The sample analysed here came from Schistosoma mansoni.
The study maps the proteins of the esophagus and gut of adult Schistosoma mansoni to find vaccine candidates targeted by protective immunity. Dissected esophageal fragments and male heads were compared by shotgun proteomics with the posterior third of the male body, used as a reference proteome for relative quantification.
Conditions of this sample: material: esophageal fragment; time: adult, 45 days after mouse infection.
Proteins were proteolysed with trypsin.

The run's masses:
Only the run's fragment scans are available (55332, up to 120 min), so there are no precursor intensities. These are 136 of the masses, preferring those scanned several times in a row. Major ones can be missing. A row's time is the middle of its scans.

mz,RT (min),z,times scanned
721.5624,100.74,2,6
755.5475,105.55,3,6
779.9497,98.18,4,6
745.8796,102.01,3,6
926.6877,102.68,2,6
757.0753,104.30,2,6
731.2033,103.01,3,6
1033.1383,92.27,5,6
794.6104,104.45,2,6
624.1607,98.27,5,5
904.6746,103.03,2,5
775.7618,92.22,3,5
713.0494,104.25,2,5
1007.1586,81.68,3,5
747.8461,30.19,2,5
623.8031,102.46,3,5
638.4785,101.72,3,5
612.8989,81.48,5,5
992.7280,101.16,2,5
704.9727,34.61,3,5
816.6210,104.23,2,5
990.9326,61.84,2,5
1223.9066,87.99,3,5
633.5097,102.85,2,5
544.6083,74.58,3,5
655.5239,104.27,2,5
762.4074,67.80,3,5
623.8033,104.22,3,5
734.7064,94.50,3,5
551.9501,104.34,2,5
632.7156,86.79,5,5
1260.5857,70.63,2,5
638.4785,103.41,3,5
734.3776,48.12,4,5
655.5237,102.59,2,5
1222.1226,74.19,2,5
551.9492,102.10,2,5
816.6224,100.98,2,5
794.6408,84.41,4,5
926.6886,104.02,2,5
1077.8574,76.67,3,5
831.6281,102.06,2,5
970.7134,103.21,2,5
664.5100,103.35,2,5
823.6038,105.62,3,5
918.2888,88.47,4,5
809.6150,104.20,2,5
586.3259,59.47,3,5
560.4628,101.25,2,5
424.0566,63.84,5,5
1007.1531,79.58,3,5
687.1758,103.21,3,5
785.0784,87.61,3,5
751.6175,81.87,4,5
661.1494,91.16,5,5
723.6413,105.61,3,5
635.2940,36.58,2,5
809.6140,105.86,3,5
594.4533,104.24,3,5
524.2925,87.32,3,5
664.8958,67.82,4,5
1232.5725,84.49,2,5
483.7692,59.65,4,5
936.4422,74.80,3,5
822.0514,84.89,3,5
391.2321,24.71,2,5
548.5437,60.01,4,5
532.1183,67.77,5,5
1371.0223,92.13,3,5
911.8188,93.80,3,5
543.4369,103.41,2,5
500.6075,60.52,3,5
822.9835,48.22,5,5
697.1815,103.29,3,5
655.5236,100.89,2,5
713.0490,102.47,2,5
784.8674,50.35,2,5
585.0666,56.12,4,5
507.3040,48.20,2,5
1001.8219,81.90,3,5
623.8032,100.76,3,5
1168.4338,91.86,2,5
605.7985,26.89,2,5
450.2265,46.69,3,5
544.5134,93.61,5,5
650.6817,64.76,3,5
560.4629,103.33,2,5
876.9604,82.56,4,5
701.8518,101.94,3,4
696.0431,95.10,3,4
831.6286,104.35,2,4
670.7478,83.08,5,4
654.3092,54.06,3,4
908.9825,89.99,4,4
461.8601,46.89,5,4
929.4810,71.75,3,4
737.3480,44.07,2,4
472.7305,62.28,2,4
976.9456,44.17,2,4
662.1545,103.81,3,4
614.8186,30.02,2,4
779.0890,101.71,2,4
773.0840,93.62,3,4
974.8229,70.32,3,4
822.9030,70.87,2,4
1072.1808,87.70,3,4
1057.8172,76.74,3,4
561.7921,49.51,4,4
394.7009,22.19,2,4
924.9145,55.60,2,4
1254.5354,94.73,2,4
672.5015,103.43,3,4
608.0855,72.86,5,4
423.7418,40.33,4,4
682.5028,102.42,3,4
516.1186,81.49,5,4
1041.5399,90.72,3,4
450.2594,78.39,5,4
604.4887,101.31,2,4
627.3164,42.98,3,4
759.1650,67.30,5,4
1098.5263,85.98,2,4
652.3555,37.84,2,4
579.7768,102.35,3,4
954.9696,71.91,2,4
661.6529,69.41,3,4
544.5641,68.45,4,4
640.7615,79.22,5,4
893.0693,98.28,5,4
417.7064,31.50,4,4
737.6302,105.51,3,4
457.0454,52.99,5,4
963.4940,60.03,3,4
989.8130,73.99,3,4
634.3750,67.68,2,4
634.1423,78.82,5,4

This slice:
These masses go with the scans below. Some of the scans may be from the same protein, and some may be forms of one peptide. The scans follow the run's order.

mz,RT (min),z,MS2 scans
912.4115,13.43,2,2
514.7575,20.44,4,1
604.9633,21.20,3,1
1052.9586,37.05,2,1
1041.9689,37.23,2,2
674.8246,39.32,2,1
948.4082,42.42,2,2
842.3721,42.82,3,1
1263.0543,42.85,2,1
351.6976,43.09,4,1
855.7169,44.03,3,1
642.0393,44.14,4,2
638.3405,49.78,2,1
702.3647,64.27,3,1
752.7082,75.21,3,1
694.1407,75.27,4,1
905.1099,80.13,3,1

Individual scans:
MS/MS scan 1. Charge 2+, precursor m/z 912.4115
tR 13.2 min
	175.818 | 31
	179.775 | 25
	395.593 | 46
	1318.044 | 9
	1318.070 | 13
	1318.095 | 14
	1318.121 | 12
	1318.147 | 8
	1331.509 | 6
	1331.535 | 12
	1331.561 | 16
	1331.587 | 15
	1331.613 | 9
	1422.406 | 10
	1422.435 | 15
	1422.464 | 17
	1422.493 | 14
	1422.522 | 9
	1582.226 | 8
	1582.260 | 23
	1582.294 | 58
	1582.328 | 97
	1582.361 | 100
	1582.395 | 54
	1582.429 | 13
Putative peptide: unidentified

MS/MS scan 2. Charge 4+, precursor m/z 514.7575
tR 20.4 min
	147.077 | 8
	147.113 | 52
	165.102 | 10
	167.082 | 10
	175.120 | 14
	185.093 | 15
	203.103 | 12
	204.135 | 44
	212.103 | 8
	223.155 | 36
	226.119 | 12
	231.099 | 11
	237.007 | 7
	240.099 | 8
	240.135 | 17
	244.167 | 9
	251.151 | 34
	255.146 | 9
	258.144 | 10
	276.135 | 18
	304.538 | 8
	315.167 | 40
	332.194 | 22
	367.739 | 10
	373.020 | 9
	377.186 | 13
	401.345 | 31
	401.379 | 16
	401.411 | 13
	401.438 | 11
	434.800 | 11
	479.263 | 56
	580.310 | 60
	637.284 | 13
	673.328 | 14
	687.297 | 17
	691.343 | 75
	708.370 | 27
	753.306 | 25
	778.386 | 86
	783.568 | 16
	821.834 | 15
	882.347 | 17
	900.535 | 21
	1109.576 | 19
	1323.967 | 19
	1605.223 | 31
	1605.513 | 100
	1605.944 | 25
Putative peptide: SRRPATSSSSTTEQTFQGK [90%]
Peak labels: 691.343 is y6-NH3, 580.310 is y5, 479.263 is y4, 147.113 is y1, 204.135 is y2, 315.167 is y3-NH3, 708.370 is y6, 332.194 is y3, 240.135 is y4++, 377.186 is internal QTF

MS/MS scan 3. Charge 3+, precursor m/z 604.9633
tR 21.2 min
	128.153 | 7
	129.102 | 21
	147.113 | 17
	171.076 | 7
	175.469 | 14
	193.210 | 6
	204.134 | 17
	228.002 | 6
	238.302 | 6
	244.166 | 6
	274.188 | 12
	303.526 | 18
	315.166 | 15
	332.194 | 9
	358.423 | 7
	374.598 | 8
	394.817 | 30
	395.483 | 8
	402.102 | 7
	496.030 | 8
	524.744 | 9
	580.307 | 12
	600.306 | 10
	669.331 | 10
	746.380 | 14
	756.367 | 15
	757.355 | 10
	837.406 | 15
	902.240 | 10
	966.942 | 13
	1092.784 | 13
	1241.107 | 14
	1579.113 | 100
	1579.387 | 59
Relative to scan 2, this peptide measures about 243.13 Da lighter. Shared peaks include scan 2's y1, y2, y3 and y5.
Putative peptide: RPATSSSSTTEQTFQGK [90%]
Peak labels: 129.102 is y1-H2O, 204.134 is y2, 147.113 is y1, 756.367 is b8-H2O, 837.406 is y7, 315.166 is y3-NH3, 580.307 is y5, 669.331 is b7-H2O, 757.355 is b8-NH3, 600.306 is b6, 332.194 is y3

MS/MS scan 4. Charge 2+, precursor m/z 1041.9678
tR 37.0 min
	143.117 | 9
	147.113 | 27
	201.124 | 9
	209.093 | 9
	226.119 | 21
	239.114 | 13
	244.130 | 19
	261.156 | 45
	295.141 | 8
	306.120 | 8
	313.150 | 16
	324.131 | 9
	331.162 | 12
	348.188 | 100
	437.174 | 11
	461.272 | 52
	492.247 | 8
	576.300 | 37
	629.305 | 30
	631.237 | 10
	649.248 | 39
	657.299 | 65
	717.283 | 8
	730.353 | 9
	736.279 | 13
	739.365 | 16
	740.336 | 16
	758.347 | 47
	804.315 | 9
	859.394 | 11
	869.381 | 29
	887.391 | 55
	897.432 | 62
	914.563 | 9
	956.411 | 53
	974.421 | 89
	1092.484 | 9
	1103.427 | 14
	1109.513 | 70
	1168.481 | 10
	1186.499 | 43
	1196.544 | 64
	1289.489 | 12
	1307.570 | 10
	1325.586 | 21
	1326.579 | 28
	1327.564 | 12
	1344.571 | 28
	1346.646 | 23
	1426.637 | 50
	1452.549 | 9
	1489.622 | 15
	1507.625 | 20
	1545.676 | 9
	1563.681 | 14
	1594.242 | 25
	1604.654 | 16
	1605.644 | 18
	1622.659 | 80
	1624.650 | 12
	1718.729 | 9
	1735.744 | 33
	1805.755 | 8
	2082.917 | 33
Putative peptide: GLYGEHTESPDGTYDISNK [99%]
Peak labels: 348.188 is y3, 974.421 is b9, 1622.659 is b15, 1109.513 is y10, 657.299 is b6, 1196.544 is y11, 897.432 is y8, 887.391 is b8, 956.411 is b9-H2O, 461.272 is y4, 1426.637 is y13, 758.347 is b7, 261.156 is y2, 1186.499 is b11, 649.248 is internal PDGTYD, 576.300 is y5, 1735.744 is b16, 2082.917 is parent, 629.305 is a6, 869.381 is b8-H2O, 1326.579 is y12 iso1, 1344.571 is b13, 147.113 is y1, 1325.586 is y12, 1507.625 is b14, 244.130 is y2-NH3, 1605.644 is b15-H2O iso1, 740.336 is b7-H2O, 1604.654 is b15-H2O, 739.365 is y6, 1489.622 is b14-H2O, 1563.681 is y14, 239.114 is internal HT, 331.162 is y3-NH3, 859.394 is a8, 1168.481 is b11-H2O, 1307.570 is y12-H2O, 1545.676 is y14-H2O, 324.131 is internal GEH, 730.353 is a7, 201.124 is internal IS, 143.117 is a2, 1092.484 is y10-NH3, 306.120 is internal GEH-H2O

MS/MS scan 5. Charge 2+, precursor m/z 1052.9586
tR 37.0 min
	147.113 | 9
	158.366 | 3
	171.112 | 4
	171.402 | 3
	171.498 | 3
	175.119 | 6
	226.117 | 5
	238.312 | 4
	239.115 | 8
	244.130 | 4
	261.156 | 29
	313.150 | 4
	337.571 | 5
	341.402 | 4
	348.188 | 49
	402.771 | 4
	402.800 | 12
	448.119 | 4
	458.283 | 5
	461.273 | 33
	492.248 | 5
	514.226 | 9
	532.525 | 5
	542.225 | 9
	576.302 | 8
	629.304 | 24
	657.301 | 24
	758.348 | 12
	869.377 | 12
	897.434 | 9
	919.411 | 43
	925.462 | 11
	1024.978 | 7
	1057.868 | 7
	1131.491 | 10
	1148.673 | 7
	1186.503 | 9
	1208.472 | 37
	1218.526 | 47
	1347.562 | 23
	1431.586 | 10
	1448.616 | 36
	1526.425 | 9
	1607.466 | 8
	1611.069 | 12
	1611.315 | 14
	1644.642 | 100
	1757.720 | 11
Compared with scan 4, this peptide measures about 21.98 Da heavier. Shared peaks include scan 4's b6, b7, y1, y2, y3, y4, y5 and y8. Shifted by that mass: that scan's b11 to 1208.472, b15 to 1644.642, b16 to 1757.720, y10 to 1131.491, y11 to 1218.526.
Putative peptide: GLYGEHTESPDGTYDISNK + a sodium ion in place of a proton (+21.982 Da) (site open) [90%]
Peak labels: 1644.642 is b15, 348.188 is y3, 1218.526 is y11, 1208.472 is b11, 1448.616 is y13, 461.273 is y4, 261.156 is y2, 629.304 is a6, 657.301 is b6, 1347.562 is y12, 758.348 is b7, 869.377 is b8-H2O, 1757.720 is b16, 1131.491 is y10, 1431.586 is y13-NH3, 147.113 is y1, 897.434 is y8, 239.115 is internal HT, 576.302 is y5, 244.130 is y2-NH3, 171.112 is b2

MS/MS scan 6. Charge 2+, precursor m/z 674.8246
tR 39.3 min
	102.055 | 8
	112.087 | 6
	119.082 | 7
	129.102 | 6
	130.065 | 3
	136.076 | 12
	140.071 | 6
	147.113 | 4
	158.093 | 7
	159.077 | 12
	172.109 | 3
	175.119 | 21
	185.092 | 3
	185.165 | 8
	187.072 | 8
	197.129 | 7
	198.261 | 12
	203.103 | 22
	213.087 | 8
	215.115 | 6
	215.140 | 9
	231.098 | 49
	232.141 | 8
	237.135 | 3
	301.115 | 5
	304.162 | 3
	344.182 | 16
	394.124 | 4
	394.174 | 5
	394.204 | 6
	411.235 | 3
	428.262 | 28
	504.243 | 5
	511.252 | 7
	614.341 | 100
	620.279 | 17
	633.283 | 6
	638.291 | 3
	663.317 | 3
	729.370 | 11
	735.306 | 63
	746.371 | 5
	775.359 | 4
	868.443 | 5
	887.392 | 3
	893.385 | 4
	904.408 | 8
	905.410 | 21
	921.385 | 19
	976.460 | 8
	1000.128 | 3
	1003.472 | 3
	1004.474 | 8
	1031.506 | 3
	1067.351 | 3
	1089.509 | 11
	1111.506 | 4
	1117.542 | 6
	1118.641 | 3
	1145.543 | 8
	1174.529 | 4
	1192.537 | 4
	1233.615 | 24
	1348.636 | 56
Putative peptide: DAGGYRDWPVGR [99%]
Peak labels: 614.341 is y5, 735.306 is b7, 1348.636 is parent, 428.262 is y4, 1233.615 is y11, 175.119 is y1, 921.385 is b8, 620.279 is b6, 136.076 is imm(Y), 159.077 is a2, 729.370 is y6, 187.072 is b2, 1145.543 is y10-NH3, 232.141 is y2, 158.093 is y1-NH3, 197.129 is internal PV, 215.115 is y2-NH3, 112.087 is imm(R-NH3), 301.115 is b4, 868.443 is y7-NH3, 1174.529 is b11, 1031.506 is y8-NH3, 411.235 is y4-NH3

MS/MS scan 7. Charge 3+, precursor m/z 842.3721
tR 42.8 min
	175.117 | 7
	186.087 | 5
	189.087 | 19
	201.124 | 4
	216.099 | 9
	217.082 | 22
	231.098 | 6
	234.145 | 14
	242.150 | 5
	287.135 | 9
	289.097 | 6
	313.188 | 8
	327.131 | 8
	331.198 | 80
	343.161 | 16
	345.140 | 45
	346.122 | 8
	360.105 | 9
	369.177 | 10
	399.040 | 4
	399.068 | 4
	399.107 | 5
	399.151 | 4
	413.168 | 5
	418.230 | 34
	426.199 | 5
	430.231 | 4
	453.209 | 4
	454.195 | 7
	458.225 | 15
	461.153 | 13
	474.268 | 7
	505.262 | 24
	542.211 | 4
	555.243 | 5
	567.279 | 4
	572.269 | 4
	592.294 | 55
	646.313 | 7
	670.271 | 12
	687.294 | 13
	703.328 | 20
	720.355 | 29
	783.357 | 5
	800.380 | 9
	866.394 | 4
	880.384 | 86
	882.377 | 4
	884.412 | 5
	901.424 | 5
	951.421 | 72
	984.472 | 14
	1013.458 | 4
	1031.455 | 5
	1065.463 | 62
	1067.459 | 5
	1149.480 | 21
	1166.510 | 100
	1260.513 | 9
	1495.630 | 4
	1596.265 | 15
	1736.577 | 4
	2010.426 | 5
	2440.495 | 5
Putative peptide: SEQLNDLTEDDVTNAC[Carbamidomethyl]QSSSPSK [99%]
Peak labels: 1166.510 is y11, 880.384 is y8, 331.198 is y3, 951.421 is y9, 1065.463 is y10, 592.294 is y6, 345.140 is b3, 418.230 is y4, 720.355 is y7, 505.262 is y5, 217.082 is b2, 1149.480 is y11-NH3, 703.328 is y7-NH3, 189.087 is a2, 343.161 is internal LND, 458.225 is b4, 234.145 is y2, 687.294 is b6, 461.153 is internal TEDD, 670.271 is b6-NH3, 1260.513 is b11, 800.380 is b7, 216.099 is internal TN, 287.135 is internal TNA, 360.105 is internal EDD, 327.131 is b3-H2O, 313.188 is y3-H2O, 346.122 is internal TED, 289.097 is internal C[Carbamidomethyl]Q, 231.098 is internal TE, 901.424 is b8, 783.357 is b7-NH3, 555.243 is b5-NH3, 186.087 is internal NA, 242.150 is internal QL, 201.124 is internal VT, 430.231 is a4, 1495.630 is y14, 572.269 is b5

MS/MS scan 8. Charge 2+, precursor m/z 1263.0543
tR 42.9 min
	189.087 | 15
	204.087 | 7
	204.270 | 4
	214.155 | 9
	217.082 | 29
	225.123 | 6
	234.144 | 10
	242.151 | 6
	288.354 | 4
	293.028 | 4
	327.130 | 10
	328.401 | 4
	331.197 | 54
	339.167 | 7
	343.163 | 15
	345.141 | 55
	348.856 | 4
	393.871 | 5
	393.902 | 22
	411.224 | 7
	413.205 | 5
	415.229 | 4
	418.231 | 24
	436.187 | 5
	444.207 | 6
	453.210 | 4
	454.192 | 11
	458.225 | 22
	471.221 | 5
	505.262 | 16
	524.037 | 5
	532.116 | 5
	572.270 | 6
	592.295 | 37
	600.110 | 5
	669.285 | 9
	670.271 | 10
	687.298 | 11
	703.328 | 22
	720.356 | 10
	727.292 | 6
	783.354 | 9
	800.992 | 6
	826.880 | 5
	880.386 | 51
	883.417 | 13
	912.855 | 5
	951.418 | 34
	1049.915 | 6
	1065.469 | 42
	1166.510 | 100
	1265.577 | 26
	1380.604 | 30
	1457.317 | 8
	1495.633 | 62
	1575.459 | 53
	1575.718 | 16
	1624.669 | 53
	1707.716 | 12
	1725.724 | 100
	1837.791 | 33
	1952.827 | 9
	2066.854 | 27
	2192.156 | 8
Same neutral mass as scan 7, in a different charge state and at about the same time. Recurring here: that scan's y5, y6, y7, y8, y9, y10, y11 and y14.
Putative peptide: SEQLNDLTEDDVTNAC[Carbamidomethyl]QSSSPSK [99%]
Peak labels: 1725.724 is y16, 1166.510 is y11, 1495.633 is y14, 345.141 is b3, 331.197 is y3, 1624.669 is y15, 880.386 is y8, 1065.469 is y10, 592.295 is y6, 951.418 is y9, 1380.604 is y13, 217.082 is b2, 1265.577 is y12, 418.231 is y4, 458.225 is b4, 703.328 is y7-NH3, 505.262 is y5, 343.163 is internal LND, 189.087 is a2, 883.417 is b8-H2O, 1707.716 is y16-H2O, 687.298 is b6, 327.130 is b3-H2O, 720.356 is y7, 670.271 is b6-NH3, 234.144 is y2, 669.285 is b6-H2O, 783.354 is b7-NH3, 214.155 is internal QL-CO, 572.270 is b5, 444.207 is internal NDLT, 242.151 is internal QL, 471.221 is internal QLND

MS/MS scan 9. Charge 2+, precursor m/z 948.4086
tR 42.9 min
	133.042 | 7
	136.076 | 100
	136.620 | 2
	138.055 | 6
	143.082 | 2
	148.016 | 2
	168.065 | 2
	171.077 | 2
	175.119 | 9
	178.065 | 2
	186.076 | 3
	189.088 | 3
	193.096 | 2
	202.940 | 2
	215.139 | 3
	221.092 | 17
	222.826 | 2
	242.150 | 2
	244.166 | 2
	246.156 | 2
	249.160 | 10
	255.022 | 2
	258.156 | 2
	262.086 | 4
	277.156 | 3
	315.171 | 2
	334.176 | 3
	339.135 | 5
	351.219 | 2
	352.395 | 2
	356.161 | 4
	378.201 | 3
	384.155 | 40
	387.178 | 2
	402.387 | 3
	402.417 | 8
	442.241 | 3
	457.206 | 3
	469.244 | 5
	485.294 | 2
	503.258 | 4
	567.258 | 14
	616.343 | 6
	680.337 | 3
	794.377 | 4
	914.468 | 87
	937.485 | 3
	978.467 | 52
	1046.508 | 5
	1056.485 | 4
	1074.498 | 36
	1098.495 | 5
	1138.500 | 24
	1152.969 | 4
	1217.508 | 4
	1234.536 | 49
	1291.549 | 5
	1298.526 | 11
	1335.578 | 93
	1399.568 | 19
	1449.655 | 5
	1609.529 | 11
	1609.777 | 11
Putative peptide: YGYITC[Carbamidomethyl]C[Carbamidomethyl]PSNLGTSM[Oxidation]R [99%]
Peak labels: 136.076 is imm(Y), 1335.578 is y12-CH4SO, 914.468 is y9-CH4SO, 978.467 is y9, 1234.536 is y11-CH4SO, 384.155 is b3, 1074.498 is y10-CH4SO, 1138.500 is y10, 1399.568 is y12, 221.092 is b2, 567.258 is y5, 1298.526 is y11, 249.160 is internal YI-CO, 175.119 is y1, 133.042 is imm(C(cam)), 616.343 is y6-CH4SO, 794.377 is y7, 503.258 is y5-CH4SO, 356.161 is a3, 262.086 is internal TC[Carbamidomethyl], 680.337 is y6, 215.139 is internal IT, 334.176 is internal GYI, 378.201 is internal YIT, 189.088 is internal TS, 277.156 is internal YI, 258.156 is y2-CH4SO, 171.077 is internal TS-H2O, 193.096 is a2

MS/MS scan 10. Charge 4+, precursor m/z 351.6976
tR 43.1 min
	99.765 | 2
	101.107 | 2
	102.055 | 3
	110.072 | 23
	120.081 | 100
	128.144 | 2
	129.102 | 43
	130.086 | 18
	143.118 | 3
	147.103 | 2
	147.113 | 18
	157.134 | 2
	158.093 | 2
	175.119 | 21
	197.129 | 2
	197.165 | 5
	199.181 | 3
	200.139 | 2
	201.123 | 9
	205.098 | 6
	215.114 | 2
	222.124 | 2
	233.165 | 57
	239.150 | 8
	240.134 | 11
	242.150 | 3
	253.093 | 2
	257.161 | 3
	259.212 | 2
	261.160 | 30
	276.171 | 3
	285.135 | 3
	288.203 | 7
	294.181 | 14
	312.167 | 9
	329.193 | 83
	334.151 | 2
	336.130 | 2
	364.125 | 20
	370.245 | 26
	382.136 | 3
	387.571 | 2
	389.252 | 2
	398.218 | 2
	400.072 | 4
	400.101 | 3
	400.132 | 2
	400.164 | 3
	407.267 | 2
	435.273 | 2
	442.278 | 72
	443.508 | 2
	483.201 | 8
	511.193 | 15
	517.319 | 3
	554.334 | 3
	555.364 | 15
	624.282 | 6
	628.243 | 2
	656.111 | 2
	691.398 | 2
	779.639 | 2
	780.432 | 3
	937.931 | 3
Putative peptide: KQLVEDHFLFK [99%]
Peak labels: 120.081 is b2-H2O++, 129.102 is y1-H2O, 370.245 is b3, 110.072 is imm(H), 364.125 is internal EDH-H2O, 130.086 is y1-NH3, 147.113 is y1, 294.181 is y2, 240.134 is b2-NH3, 239.150 is b2-H2O, 554.334 is y4, 257.161 is b2, 382.136 is internal EDH, 102.055 is imm(E), 276.171 is y2-H2O, 400.164 is internal DHF, 691.398 is y5, 398.218 is internal HFL, 389.252 is y3-H2O, 407.267 is y3, 101.107 is a1

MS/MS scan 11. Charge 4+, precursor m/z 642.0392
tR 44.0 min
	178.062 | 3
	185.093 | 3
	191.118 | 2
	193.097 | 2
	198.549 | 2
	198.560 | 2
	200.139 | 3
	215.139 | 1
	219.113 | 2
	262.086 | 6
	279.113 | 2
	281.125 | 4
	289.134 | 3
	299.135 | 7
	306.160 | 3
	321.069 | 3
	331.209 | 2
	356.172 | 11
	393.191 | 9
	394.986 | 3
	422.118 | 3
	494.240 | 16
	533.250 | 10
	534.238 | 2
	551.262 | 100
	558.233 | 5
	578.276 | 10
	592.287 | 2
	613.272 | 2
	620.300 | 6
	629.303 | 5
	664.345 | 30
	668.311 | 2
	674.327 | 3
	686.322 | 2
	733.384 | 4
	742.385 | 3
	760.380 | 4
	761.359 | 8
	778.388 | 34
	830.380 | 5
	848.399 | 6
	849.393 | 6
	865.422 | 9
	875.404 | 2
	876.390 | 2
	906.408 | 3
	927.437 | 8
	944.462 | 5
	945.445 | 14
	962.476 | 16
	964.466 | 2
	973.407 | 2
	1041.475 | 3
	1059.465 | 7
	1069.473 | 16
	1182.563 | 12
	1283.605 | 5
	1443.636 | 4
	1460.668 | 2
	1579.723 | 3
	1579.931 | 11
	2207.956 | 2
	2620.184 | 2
Putative peptide: FAHSDKYGYITC[Carbamidomethyl]C[Carbamidomethyl]PSNLGTSMR [99%]
Peak labels: 551.262 is y5, 778.388 is y7, 664.345 is y6, 1069.473 is b9, 962.476 is y9, 494.240 is y4, 945.445 is y9-NH3, 1182.563 is b10, 356.172 is b3, 533.250 is y5-H2O, 865.422 is y8, 393.191 is y3, 761.359 is y7-NH3, 299.135 is internal PSN, 849.393 is b7, 848.399 is y8-NH3, 262.086 is internal TC[Carbamidomethyl], 1283.605 is b11, 944.462 is y9-H2O, 558.233 is b5, 760.380 is y7-H2O, 281.125 is internal PSN-H2O, 1443.636 is b12, 306.160 is y2, 422.118 is internal TC[Carbamidomethyl]C[Carbamidomethyl], 289.134 is y2-NH3, 906.408 is b8, 321.069 is internal C[Carbamidomethyl]C[Carbamidomethyl], 185.093 is internal PS, 1041.475 is a9, 191.118 is a2, 534.238 is y5-NH3, 686.322 is b6, 219.113 is b2, 668.311 is b6-H2O, 215.139 is internal IT

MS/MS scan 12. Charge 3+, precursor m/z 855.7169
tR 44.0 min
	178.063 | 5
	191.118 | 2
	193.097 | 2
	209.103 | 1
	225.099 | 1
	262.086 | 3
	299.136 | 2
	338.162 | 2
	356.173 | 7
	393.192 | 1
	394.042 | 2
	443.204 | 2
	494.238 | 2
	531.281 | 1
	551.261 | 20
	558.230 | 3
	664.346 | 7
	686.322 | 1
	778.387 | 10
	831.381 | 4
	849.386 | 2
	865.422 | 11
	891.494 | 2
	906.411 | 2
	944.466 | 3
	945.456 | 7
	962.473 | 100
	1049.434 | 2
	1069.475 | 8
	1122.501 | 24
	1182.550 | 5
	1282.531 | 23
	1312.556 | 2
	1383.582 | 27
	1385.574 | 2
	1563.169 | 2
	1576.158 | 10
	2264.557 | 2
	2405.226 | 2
Same neutral mass as scan 11, in a different charge state and at about the same time. Recurring here: that scan's b10, y3, y4, y5, y6, y7, y8 and y9.
Putative peptide: FAHSDKYGYITC[Carbamidomethyl]C[Carbamidomethyl]PSNLGTSMR [99%]
Peak labels: 962.473 is y9, 1383.582 is y12, 1122.501 is y10, 1282.531 is y11, 551.261 is y5, 865.422 is y8, 778.387 is y7, 1069.475 is b9, 356.173 is b3, 945.456 is y9-NH3, 664.346 is y6, 1182.550 is b10, 831.381 is b7-H2O, 262.086 is internal TC[Carbamidomethyl], 558.230 is b5, 944.466 is y9-H2O, 191.118 is a2, 338.162 is b3-H2O, 849.386 is b7, 494.238 is y4, 443.204 is b4, 906.411 is b8, 299.136 is internal PSN, 225.099 is internal HS, 209.103 is internal AH, 686.322 is b6, 393.192 is y3

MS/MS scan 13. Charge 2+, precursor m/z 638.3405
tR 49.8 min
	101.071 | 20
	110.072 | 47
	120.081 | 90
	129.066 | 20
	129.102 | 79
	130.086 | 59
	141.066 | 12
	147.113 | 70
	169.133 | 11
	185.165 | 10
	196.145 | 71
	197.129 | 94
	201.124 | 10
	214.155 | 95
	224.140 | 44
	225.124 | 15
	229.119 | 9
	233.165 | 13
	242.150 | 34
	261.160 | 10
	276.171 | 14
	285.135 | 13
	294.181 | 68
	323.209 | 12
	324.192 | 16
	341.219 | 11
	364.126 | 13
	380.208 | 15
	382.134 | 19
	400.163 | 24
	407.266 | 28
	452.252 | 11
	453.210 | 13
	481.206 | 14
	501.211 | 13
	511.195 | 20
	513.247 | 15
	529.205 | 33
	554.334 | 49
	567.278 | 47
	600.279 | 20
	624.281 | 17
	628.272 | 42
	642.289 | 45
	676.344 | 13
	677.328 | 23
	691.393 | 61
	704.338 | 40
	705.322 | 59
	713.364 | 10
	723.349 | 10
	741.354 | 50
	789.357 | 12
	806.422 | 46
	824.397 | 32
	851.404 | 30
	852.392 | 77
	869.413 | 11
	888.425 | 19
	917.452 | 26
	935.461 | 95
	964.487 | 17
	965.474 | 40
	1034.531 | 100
Against scan 10, this peptide measures about 128.09 Da lighter. Shared peaks include scan 10's y1, y2, y3, y4 and y5. Moved by the same mass: scan 10's b3 to 242.150 (b2 here).
Putative peptide: QLVEDHFLFK [99%]
Peak labels: 1034.531 is y8, 214.155 is a2, 935.461 is y7, 120.081 is imm(F), 129.102 is y1-H2O, 852.392 is b7-NH3, 147.113 is y1, 294.181 is y2, 691.393 is y5, 130.086 is y1-NH3, 705.322 is b6-NH3, 554.334 is y4, 567.278 is b5-H2O, 110.072 is imm(H), 806.422 is y6, 224.140 is b2-H2O, 965.474 is b8-NH3, 704.338 is b6-H2O, 242.150 is b2, 529.205 is internal EDHF, 851.404 is b7-H2O, 407.266 is y3, 917.452 is y7-H2O, 400.163 is internal DHF, 101.071 is a1, 382.134 is internal EDH, 964.487 is b8-H2O, 324.192 is b3-NH3, 513.247 is internal DHFL, 225.124 is b2-NH3, 481.206 is internal VEDH, 276.171 is y2-H2O, 233.165 is internal FL-CO, 364.126 is internal EDH-H2O, 285.135 is internal HF, 323.209 is b3-H2O, 341.219 is b3, 869.413 is b7, 452.252 is b4-H2O, 261.160 is internal FL, 201.124 is internal VE-CO, 229.119 is internal VE

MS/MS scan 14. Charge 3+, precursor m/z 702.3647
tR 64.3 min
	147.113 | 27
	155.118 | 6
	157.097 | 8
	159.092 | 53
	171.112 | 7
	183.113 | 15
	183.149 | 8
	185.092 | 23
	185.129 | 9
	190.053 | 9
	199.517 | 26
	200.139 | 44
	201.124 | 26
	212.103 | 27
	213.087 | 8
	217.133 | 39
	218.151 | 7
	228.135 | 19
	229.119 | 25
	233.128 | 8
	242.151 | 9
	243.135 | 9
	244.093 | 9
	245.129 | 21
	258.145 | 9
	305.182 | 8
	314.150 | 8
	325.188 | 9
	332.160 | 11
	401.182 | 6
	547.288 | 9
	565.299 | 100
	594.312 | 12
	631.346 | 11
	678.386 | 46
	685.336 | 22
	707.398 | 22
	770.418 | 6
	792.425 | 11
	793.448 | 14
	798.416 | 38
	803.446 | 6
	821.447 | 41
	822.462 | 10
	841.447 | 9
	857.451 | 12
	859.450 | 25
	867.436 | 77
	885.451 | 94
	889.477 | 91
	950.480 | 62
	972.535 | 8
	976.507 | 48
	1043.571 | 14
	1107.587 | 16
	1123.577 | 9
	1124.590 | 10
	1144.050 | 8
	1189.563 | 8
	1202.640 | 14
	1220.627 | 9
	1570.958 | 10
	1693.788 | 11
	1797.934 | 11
Putative peptide: [Acetyl]-M[Oxidation]ERPLLSPFSPNLPYSAK [99%]
Peak labels: 565.299 is y5, 885.451 is b7, 889.477 is y8, 867.436 is b7-H2O, 976.507 is y9, 678.386 is y6, 200.139 is y2-H2O, 821.447 is b7-CH4SO, 217.133 is internal PF-CO, 798.416 is b6, 212.103 is internal PN, 147.113 is y1, 201.124 is y2-NH3, 185.092 is internal SP, 685.336 is b5, 245.129 is internal PF, 228.135 is internal NL, 857.451 is a7, 332.160 is internal SPF, 792.425 is y7, 1124.590 is y10 iso1, 325.188 is internal PNL, 1123.577 is y10, 190.053 is b1, 547.288 is y5-H2O, 1220.627 is y11, 305.182 is y3, 157.097 is internal SP-CO, 314.150 is internal SPF-H2O, 218.151 is y2, 770.418 is a6
Likely co-fragmented peptide: RHQTALNELALEVENLQK, 3+, precursor 702.72. Ions: 594.312 is b5, 631.346 is y5, 707.398 is b6, 859.450 is y7, 950.480 is b8, 972.535 is y8, 1043.571 is y9

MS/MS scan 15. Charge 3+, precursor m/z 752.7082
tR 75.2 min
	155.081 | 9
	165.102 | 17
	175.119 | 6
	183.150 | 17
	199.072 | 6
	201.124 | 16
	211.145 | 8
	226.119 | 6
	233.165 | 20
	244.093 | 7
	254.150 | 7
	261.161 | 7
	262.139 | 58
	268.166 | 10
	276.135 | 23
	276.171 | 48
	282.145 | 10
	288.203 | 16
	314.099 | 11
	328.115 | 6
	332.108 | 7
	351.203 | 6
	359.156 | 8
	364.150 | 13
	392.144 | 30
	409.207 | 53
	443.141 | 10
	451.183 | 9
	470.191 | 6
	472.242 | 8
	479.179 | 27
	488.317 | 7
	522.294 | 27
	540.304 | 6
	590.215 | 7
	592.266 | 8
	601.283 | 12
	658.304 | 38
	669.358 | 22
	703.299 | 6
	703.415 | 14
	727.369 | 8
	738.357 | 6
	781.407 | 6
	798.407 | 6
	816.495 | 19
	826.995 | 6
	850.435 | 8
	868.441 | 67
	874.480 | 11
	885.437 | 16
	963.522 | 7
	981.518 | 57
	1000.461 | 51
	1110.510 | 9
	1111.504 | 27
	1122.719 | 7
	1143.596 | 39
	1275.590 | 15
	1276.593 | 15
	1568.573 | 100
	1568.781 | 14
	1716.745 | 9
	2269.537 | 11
Putative peptide: DKDLEGPLLFQDSEFIFKD [99%]
Peak labels: 868.441 is b8, 262.139 is y2, 981.518 is b9, 409.207 is y3, 1000.461 is y8, 276.171 is internal FK, 658.304 is b6, 1111.504 is y9-NH3, 522.294 is y4, 479.179 is internal DSEF, 276.135 is internal FQ, 669.358 is y5, 233.165 is internal LF-CO, 183.150 is internal PL-CO, 885.437 is y7, 1276.593 is y10 iso1, 1275.590 is y10, 364.150 is internal SEF, 601.283 is b5, 314.099 is internal DSE-H2O, 268.166 is internal GPL, 155.081 is internal GP, 1110.510 is y9-H2O, 359.156 is b3, 850.435 is b8-H2O, 472.242 is b4, 211.145 is internal PL, 244.093 is internal QD, 261.161 is internal LF, 963.522 is b9-H2O, 332.108 is internal DSE, 798.407 is y6, 226.119 is b2-H2O
Likely co-fragmented peptide: KKVGADFQPIGFMVYNAPDDLNTLLSR, 4+, precursor 753.14. Ions: 175.119 is y1, 488.317 is y4, 703.415 is y6, 816.495 is y7, 874.480 is b8, 1143.596 is y10

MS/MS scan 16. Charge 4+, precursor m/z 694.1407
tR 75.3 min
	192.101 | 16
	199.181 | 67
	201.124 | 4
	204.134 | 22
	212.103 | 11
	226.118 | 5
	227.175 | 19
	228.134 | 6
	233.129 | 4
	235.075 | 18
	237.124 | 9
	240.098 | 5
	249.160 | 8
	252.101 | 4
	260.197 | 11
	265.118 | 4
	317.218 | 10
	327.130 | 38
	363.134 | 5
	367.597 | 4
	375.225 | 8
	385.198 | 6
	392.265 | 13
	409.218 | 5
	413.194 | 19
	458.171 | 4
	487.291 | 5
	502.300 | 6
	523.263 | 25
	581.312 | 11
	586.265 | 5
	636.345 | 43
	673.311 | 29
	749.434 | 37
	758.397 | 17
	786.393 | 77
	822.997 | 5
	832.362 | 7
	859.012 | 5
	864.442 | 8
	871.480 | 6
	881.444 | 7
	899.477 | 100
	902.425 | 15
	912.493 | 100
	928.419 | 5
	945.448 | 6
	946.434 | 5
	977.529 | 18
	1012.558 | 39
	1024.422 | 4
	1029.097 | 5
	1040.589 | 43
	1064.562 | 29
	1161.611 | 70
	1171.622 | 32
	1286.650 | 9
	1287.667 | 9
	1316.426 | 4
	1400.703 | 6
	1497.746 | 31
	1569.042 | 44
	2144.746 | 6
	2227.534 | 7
Putative peptide: IISM[Oxidation]QQGGNLAAVYKRLIEGINAIGK [90%]
Peak labels: 199.181 is a2, 204.134 is y2, 227.175 is b2, 317.218 is y3, 881.444 is b9-CH4SO, 945.448 is b9, 502.300 is y5, 928.419 is b9-NH3, 822.997 is y15++, 1029.097 is y20++
Likely co-fragmented peptide: GAFHPYILIYTPNDMKYILNYAR, 4+, precursor 694.11. Ions: 409.218 is y3, 413.194 is b4, 523.263 is y4, 636.345 is y5, 673.311 is b6, 749.434 is y6, 786.393 is b7, 899.477 is b8, 912.493 is y7, 1012.558 is b9, 1040.589 is y8, 1171.622 is y9, 1286.650 is y10, 1400.703 is y11, 1497.746 is y12

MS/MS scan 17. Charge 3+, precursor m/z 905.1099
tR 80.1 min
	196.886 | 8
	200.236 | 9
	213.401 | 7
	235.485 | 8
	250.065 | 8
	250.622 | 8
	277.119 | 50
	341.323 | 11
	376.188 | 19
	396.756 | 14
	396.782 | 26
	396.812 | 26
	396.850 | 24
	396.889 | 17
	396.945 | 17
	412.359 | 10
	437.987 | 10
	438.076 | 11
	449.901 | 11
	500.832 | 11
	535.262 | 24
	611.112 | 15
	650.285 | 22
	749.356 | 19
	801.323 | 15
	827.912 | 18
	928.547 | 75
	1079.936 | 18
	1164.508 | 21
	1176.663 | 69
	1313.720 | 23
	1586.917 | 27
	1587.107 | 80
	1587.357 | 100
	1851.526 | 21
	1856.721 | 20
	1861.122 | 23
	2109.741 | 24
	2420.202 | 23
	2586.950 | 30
Putative peptide: [Acetyl]-AYVTSTQFC[Carbamidomethyl]NWHFTPSELITLR [60%] or other [40%]
Peak labels: 928.547 is y8, 1176.663 is y10, 277.119 is b2, 1313.720 is y11, 376.188 is b3
Likely co-fragmented peptide: LANTPHTDTWSDVIDNWVDSSWR, 3+, precursor 905.75. Ions: 535.262 is y4, 650.285 is y5, 749.356 is y6, 1164.508 is y9

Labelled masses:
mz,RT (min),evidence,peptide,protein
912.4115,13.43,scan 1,unknown,-
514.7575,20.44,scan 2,SRRPATSSSSTTEQTFQGK,Putative signal recognition particle 19 kD protein (G4VIQ2)
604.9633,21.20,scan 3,RPATSSSSTTEQTFQGK,Putative signal recognition particle 19 kD protein (G4VIQ2)
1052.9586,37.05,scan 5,GLYGEHTESPDGTYDISNK with a sodium ion in place of a proton (+21.982 Da); the site is not settled,Smp_194770
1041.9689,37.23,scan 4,GLYGEHTESPDGTYDISNK,Smp_194770
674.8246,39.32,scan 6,DAGGYRDWPVGR,Smp_194770
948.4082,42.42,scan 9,YGYITC[Carbamidomethyl]C[Carbamidomethyl]PSNLGTSM[Oxidation]R,Smp_194770
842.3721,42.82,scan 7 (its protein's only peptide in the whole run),SEQLNDLTEDDVTNAC[Carbamidomethyl]QSSSPSK,CR032 protein (A0A146MI62) (rests on one peptide)
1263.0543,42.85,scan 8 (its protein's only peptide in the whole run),SEQLNDLTEDDVTNAC[Carbamidomethyl]QSSSPSK,CR032 protein (A0A146MI62) (rests on one peptide)
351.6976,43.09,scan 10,KQLVEDHFLFK,Smp_194770
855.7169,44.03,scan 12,FAHSDKYGYITC[Carbamidomethyl]C[Carbamidomethyl]PSNLGTSMR,Smp_194770
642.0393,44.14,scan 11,FAHSDKYGYITC[Carbamidomethyl]C[Carbamidomethyl]PSNLGTSMR,Smp_194770
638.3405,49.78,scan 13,QLVEDHFLFK,Smp_194770
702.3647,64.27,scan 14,[Acetyl]-M[Oxidation]ERPLLSPFSPNLPYSAK,Putative signal recognition particle 19 kD protein (G4VIQ2)
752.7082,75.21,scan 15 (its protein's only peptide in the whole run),DKDLEGPLLFQDSEFIFKD,NADH-ubiquinone oxidoreductase MWFE subunit (A0A3Q0KTR6) (rests on one peptide)
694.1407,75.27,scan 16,IISM[Oxidation]QQGGNLAAVYKRLIEGINAIGK,Smp_194770
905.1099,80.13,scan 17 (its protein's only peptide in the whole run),[Acetyl]-AYVTSTQFC[Carbamidomethyl]NWHFTPSELITLR (uncertain),"Cyclin-H (A0A5K4F210), if the peptide is right (rests on one peptide)"

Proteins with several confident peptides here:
- Scans 2, 3 and 14: 3 peptides of Putative signal recognition particle 19 kD protein (G4VIQ2). These scans cover residues 1-18 and 123-141 of its 148 residues.
- Scans 4, 5, 6, 9, 10, 11, 12, 13 and 16: 7 peptides of Taurocyamine kinase (Smp_194770, P16641). These scans cover residues 569-579, 587-598, 620-645, 649-670 and 700-718 of its 746 residues.